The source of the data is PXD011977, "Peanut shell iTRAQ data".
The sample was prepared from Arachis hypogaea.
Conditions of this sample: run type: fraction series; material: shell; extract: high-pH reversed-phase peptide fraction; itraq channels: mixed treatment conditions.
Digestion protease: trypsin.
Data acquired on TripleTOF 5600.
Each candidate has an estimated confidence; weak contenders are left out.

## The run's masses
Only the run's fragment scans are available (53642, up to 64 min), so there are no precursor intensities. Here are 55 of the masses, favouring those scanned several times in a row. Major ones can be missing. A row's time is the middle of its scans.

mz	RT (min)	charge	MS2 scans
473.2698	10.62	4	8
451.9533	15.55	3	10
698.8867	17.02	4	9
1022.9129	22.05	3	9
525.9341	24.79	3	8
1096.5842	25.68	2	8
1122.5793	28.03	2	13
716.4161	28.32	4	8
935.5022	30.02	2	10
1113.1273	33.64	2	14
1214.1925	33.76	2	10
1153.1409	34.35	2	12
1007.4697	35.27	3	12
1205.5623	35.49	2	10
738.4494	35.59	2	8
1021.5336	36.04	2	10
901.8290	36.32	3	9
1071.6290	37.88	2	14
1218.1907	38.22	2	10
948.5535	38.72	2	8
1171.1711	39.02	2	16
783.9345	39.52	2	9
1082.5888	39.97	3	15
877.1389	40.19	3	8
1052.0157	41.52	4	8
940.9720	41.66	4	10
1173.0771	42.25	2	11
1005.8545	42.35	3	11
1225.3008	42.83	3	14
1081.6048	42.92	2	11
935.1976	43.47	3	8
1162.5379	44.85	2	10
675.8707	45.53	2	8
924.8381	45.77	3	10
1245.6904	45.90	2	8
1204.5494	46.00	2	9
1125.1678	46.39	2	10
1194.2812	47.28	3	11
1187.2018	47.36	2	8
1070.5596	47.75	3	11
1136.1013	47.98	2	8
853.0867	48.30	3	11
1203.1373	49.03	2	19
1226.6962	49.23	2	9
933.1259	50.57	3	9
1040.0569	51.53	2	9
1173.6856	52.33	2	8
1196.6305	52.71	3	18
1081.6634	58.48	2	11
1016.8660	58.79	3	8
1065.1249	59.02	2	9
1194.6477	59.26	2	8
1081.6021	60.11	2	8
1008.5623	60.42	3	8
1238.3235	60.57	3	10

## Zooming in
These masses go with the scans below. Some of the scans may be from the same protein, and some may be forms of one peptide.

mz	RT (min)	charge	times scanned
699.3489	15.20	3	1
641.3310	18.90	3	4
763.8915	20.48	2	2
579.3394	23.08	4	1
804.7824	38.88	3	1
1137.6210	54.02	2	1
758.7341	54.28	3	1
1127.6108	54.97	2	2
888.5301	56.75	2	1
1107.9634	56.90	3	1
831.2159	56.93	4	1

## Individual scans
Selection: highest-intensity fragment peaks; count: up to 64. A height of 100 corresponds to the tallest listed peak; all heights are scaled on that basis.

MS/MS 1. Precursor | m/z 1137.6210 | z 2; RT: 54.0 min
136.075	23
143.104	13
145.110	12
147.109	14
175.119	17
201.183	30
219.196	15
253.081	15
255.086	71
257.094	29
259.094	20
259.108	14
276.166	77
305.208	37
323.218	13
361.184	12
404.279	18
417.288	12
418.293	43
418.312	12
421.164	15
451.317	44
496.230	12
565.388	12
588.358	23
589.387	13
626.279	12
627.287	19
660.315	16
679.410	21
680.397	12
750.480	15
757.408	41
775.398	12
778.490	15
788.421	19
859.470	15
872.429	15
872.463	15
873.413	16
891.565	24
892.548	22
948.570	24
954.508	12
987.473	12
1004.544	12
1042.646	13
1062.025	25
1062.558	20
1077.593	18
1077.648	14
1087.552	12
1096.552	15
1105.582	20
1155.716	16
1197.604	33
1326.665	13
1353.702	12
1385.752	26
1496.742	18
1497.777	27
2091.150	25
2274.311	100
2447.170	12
Identified fragments: 175.12 = y1 +R; 276.17 = y2 +T; 757.41 = y7; 872.46 = y8 +N[Deamidated]; 987.47 = y9 +D; 1197.60 = y11 +PI; 1326.67 = y12 +E; 1496.74 = y14 +LG; 418.29 = b1 +[iTRAQ8plex]-I; 679.41 = b3 +FN; 778.49 = b4 +V; 891.57 = b5 +L; 948.57 = b6 +G; 1385.75 = b10-NH3; 750.48 = a4; 361.18 = internal FNV
Peptide: [iTRAQ8plex]-IFNVLGEPIDN[Deamidated]LGPVDTR - 98%
Source protein: ATP synthase subunit beta, chloroplastic (atpB, A0A191UJ49)

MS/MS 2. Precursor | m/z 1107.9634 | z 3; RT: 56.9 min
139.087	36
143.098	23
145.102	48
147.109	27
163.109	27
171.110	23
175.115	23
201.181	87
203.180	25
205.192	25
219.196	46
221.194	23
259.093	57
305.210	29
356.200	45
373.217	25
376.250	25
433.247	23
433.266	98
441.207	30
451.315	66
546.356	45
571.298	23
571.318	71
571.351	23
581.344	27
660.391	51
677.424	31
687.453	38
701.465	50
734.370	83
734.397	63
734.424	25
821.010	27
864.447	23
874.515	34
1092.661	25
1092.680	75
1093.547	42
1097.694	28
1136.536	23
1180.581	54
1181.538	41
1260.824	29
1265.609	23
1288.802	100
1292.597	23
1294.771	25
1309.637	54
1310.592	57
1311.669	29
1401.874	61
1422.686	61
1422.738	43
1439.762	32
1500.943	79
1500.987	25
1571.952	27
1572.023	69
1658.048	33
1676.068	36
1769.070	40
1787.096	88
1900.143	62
Identified fragments: 373.22 = y3 +PTR; 571.32 = y5 +PT; 734.37 = y6 +Y; 1093.55 = y9 +MVE; 1180.58 = y10 +S; 1422.69 = y12 +LE; 433.27 = b1 +[iTRAQ8plex]-Q; 546.36 = b2 +L; 660.39 = b3 +N; 1092.68 = b4 +K[iTRAQ8plex]; 1288.80 = b6 +PV; 701.47 = b7++ +I; 1500.99 = b8 +V; 1572.02 = b9 +A; 1787.10 = b11 +SQ; 1294.77 = b18++; 356.20 = y3-NH3; 1292.60 = y11-NH3; 821.01 = b10-H2O++; 1769.07 = b11-H2O; 1260.82 = a6; 305.21 = tag ion
Peptide: [iTRAQ8plex]-QLNK[iTRAQ8plex]PVIVASQLLESMVEYPTPTR - 99%
Source protein: Pyruvate kinase (Ahy_A05g025079, A0A445D8A1)

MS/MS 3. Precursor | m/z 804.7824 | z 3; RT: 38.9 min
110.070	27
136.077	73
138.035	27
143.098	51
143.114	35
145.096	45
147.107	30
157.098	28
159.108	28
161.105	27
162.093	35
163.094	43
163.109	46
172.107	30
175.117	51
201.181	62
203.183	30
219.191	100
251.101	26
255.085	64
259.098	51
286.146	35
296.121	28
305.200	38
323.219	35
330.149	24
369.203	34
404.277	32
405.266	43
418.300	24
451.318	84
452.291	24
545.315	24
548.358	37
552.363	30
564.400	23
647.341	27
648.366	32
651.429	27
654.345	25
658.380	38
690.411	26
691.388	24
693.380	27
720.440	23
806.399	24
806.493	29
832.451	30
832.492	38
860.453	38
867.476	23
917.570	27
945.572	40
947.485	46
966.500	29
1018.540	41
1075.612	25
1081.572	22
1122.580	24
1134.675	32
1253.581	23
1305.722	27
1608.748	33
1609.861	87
Identified fragments: no assignments
Peptide: unassigned

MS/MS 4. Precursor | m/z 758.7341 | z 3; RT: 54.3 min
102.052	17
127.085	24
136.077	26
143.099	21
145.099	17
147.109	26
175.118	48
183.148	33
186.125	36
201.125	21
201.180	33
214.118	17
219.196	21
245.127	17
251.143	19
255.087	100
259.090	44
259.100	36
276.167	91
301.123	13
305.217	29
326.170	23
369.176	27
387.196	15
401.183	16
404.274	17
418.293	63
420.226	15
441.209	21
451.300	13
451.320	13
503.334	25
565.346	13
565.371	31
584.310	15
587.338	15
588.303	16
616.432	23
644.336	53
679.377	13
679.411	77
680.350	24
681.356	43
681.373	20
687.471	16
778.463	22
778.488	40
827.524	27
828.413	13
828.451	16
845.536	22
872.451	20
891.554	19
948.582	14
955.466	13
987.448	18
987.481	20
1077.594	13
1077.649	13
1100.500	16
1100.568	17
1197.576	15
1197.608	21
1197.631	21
Same neutral mass as scan 1, in a different charge state and at about the same time. Shared peaks include scan 1's b4, b5, b6, y1, y2, y8, y9 and y11.
Identified fragments: 175.12 = y1 +R; 276.17 = y2 +T; 644.34 = y6; 872.45 = y8 +N[Deamidated]L; 987.48 = y9 +D; 1100.57 = y10 +I; 1197.61 = y11 +P; 418.29 = b1 +[iTRAQ8plex]-I; 565.37 = b2 +F; 679.41 = b3 +N; 778.49 = b4 +V; 891.55 = b5 +L; 948.58 = b6 +G; 326.17 = internal PID; 369.18 = internal GPVD
Peptide: [iTRAQ8plex]-IFNVLGEPIDN[Deamidated]LGPVDTR - 95%
Source protein: ATP synthase subunit beta, chloroplastic (atpB, A0A191UJ49)

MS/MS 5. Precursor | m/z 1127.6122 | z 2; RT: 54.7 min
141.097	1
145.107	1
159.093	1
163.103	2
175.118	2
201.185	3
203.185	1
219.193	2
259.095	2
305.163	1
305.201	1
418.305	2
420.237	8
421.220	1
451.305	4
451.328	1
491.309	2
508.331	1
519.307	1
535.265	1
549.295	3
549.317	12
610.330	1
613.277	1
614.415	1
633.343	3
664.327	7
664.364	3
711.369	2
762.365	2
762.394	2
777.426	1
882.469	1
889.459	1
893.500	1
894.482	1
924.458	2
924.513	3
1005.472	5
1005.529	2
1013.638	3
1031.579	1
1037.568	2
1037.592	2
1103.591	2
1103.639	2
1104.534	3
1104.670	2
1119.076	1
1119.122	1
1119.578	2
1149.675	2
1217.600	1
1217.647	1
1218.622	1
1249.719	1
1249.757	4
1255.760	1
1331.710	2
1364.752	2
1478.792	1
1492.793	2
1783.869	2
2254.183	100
Identified fragments: 175.12 = y1 +R; 549.32 = y4 +NIF; 664.33 = y5 +D; 777.43 = y6 +I; 1037.57 = y8 +LF; 1249.72 = y10 +VL; 1364.75 = y11 +D; 1492.79 = y12 +Q; 420.24 = b1 +[iTRAQ8plex]-D; 519.31 = b2 +V; 633.34 = b3 +N; 762.39 = b4 +E; 1005.47 = b6 +QD; 1104.53 = b7 +V; 1217.65 = b8 +L; 305.16 = y2-NH3; 491.31 = a2; 1119.08 = precursor-NH3++; 2254.18 = precursor; 1119.58 = precursor-NH3++ 13C
Peptide: [iTRAQ8plex]-DVNEQDVLLFIDNIFR - 99%
Source protein: ATP synthase subunit beta, chloroplastic (atpB, A0A191UJ49)

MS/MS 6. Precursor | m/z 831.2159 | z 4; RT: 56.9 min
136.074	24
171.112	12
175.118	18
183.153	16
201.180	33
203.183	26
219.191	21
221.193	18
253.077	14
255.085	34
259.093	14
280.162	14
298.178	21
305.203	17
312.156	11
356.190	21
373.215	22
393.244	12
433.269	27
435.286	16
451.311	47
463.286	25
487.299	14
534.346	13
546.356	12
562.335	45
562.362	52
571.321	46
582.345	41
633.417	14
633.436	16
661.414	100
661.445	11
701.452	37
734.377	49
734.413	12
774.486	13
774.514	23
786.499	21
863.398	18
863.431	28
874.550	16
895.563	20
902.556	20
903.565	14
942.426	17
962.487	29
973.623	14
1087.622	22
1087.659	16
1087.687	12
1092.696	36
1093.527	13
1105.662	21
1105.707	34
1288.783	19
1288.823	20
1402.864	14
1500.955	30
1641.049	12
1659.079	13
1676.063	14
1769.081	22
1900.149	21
Same neutral mass as scan 2, in a different charge state and at about the same time. The peaks in common include that scan's b4, b6, b7++, b8, y3, y5, y6 and y9.
Identified fragments: 175.12 = y1 +R; 373.22 = y3 +PT; 571.32 = y5 +PT; 734.38 = y6 +Y; 863.43 = y7 +E; 962.49 = y8 +V; 1093.53 = y9 +M; 433.27 = b1 +[iTRAQ8plex]-Q; 546.36 = b2 +L; 1092.70 = b4 +NK[iTRAQ8plex]; 1288.82 = b6 +PV; 701.45 = b7++ +I; 1500.96 = b8 +V; 786.50 = b9++ +A; 1900.15 = b12 +SQL; 356.19 = y3-NH3; 1641.05 = b10-H2O; 1769.08 = b11-H2O; 136.07 = imm(Y)
Peptide: [iTRAQ8plex]-QLNK[iTRAQ8plex]PVIVASQLLESMVEYPTPTR - 99%
Source protein: Pyruvate kinase (Ahy_A05g025079, A0A445D8A1)

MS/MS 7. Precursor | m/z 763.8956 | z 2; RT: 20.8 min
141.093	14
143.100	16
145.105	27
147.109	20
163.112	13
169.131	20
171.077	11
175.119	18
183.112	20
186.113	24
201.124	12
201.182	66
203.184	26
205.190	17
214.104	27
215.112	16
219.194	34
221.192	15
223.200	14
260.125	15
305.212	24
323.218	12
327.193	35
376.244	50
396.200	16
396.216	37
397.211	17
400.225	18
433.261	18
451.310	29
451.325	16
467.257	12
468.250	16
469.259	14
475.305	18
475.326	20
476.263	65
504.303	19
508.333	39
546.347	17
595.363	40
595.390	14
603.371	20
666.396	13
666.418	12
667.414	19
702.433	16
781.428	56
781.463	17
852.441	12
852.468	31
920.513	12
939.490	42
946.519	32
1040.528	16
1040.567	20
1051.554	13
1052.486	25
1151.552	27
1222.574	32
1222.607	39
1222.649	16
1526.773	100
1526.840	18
Identified fragments: 175.12 = y1 +R; 476.26 = y4 +GLM; 1052.49 = y10; 1151.55 = y11 +V; 376.24 = b1 +[iTRAQ8plex]-A; 475.33 = b2 +V; 546.35 = b3 +A; 1051.55 = b8; 305.21 = tag ion
Peptide: [iTRAQ8plex]-AVAMSATDGLMR - 90%
Source protein: ATP synthase subunit beta, chloroplastic (atpB, A0A191UJ49)

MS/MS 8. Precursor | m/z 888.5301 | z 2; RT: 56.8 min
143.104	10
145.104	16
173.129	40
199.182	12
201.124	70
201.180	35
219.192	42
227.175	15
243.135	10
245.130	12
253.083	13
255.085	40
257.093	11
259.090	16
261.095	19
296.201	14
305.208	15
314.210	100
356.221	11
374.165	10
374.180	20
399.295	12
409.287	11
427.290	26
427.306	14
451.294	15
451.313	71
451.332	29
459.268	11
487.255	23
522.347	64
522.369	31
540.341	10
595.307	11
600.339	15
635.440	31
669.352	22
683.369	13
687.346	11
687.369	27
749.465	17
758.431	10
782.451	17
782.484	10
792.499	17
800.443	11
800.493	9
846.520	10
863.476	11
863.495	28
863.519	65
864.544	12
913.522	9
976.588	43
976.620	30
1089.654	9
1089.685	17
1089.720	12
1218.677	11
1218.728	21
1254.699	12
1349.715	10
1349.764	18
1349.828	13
Identified fragments: 451.31 = y1 +K[iTRAQ8plex]; 522.35 = y2 +A; 635.44 = y3 +I; 749.47 = y4 +N; 863.52 = y5 +N; 976.62 = y6 +I; 1089.69 = y7 +L; 1218.73 = y8 +E; 1349.76 = y9 +M; 201.12 = b2 +TV; 314.21 = b3 +L; 427.29 = b4 +I; 687.37 = b6 +ME; 800.44 = b7 +L; 913.52 = b8 +I; 1254.70 = b11 +NNI; 296.20 = b3-H2O; 409.29 = b4-H2O; 669.35 = b6-H2O; 782.45 = b7-H2O; 173.13 = a2; 399.30 = a4; 227.18 = internal LI; 245.13 = internal IM; 487.26 = internal LIME; 305.21 = tag ion
Peptide: TVLIMELINNIAK[iTRAQ8plex] - 99%
Source protein: ATP synthase subunit beta, chloroplastic (atpB, A0A191UJ49)

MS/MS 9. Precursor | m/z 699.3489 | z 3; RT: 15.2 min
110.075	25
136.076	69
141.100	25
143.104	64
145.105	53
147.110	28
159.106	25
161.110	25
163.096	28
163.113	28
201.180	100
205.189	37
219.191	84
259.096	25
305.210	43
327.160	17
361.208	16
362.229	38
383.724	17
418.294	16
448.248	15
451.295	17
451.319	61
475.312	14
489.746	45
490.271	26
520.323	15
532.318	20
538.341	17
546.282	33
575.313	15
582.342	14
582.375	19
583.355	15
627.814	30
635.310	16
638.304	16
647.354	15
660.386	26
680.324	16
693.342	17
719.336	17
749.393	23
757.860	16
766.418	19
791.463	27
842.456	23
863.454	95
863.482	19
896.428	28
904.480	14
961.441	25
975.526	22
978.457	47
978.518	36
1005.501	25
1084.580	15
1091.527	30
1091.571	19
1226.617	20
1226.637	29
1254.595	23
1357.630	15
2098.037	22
Identified fragments: 451.32 = y1 +K[iTRAQ8plex]; 842.46 = y4 +MEM; 1005.50 = y5 +Y; 863.45 = b5; 489.75 = b6++ +D; 1091.57 = b7 +L; 546.28 = b7++; 627.81 = b8++ +Y; 693.34 = b9++ +M; 757.86 = b10++ +E; 961.44 = b6-NH3; 136.08 = imm(Y)
Peptide: [iTRAQ8plex]-TREGN[Deamidated]DLYMEMK[iTRAQ8plex] - 95%
Source protein: ATP synthase subunit beta, chloroplastic (atpB, A0A191UJ49)

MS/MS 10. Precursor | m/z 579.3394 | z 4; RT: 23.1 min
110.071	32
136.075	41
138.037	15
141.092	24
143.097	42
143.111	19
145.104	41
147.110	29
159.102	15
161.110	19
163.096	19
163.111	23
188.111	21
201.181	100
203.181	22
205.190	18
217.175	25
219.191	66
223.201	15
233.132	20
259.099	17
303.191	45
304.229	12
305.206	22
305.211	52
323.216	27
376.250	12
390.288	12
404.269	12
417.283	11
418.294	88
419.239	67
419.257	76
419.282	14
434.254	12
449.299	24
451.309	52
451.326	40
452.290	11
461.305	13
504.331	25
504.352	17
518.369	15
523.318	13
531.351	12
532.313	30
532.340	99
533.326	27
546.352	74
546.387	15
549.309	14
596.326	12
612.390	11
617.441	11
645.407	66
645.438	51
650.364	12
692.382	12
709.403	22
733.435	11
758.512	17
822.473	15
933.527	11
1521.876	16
Identified fragments: 451.33 = y1 +K[iTRAQ8plex]; 709.40 = y3 +EE; 822.47 = y4 +L; 733.44 = y7++ +PNK[iTRAQ8plex]; 418.29 = b1 +[iTRAQ8plex]-L; 546.35 = b2 +Q; 645.41 = b3 +V; 692.38 = y3-NH3; 518.37 = a2; 617.44 = a3; 305.21 = tag ion
Peptide: [iTRAQ8plex]-LQVFGPNK[iTRAQ8plex]LEEK[iTRAQ8plex] - 99%
Source protein: a variant or close relative of Plasma membrane ATPase (Ahy_A04g020463, A0A445DHT1)

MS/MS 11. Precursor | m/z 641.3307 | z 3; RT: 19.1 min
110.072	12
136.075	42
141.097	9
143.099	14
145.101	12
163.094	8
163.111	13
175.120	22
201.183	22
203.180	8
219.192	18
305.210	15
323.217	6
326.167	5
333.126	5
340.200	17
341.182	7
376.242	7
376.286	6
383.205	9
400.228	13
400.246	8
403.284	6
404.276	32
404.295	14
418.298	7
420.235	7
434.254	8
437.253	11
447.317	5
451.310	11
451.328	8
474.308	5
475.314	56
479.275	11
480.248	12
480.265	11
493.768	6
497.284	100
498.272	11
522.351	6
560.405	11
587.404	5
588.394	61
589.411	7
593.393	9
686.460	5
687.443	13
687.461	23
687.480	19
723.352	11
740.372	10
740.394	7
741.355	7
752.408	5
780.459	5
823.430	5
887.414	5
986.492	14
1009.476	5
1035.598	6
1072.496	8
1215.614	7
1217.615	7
Identified fragments: 175.12 = y1 +R; 400.23 = y4 +PGA; 497.28 = y5 +P; 740.37 = y7 +NE; 887.41 = y8 +M[Oxidation]; 1072.50 = y10 +GQ; 404.28 = b1 +[iTRAQ8plex]-V; 475.31 = b2 +A; 588.39 = b3 +L; 687.46 = b4 +V; 1035.60 = b7 +YGQ; 383.21 = y4-NH3; 480.25 = y5-NH3; 723.35 = y7-NH3; 376.29 = a1; 447.32 = a2; 560.41 = a3; 136.08 = imm(Y); 305.21 = tag ion
Peptide: [iTRAQ8plex]-VALVYGQM[Oxidation]NEPPGAR - 99%
Source protein: ATP synthase subunit beta, chloroplastic (atpB, A0A191UJ49)

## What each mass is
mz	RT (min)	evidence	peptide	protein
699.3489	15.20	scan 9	[iTRAQ8plex]-TREGN[Deamidated]DLYMEMK[iTRAQ8plex]	atpB
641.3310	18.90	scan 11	[iTRAQ8plex]-VALVYGQM[Oxidation]NEPPGAR	atpB
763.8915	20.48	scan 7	[iTRAQ8plex]-AVAMSATDGLMR	atpB
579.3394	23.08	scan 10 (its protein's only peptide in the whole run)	[iTRAQ8plex]-LQVFGPNK[iTRAQ8plex]LEEK[iTRAQ8plex]	a variant or close relative of Plasma membrane ATPase (A0A445DHT1) (rests on one peptide)
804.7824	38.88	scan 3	unlabelled	-
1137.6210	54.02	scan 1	[iTRAQ8plex]-IFNVLGEPIDN[Deamidated]LGPVDTR	atpB
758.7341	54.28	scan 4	[iTRAQ8plex]-IFNVLGEPIDN[Deamidated]LGPVDTR	atpB
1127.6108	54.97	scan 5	[iTRAQ8plex]-DVNEQDVLLFIDNIFR	atpB
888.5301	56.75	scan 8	TVLIMELINNIAK[iTRAQ8plex]	atpB
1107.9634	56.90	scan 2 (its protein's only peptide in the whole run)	[iTRAQ8plex]-QLNK[iTRAQ8plex]PVIVASQLLESMVEYPTPTR	Pyruvate kinase (A0A445D8A1) (rests on one peptide)
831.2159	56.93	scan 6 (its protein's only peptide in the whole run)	[iTRAQ8plex]-QLNK[iTRAQ8plex]PVIVASQLLESMVEYPTPTR	Pyruvate kinase (A0A445D8A1) (rests on one peptide)

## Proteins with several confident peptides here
- Scans 1, 4, 5, 7, 8, 9 and 11: 6 peptides of ATP synthase subunit beta, chloroplastic (atpB, A0A191UJ49). These scans cover residues 76-87, 110-127, 179-191, 206-217, 232-246 and 262-277 of its 498 residues.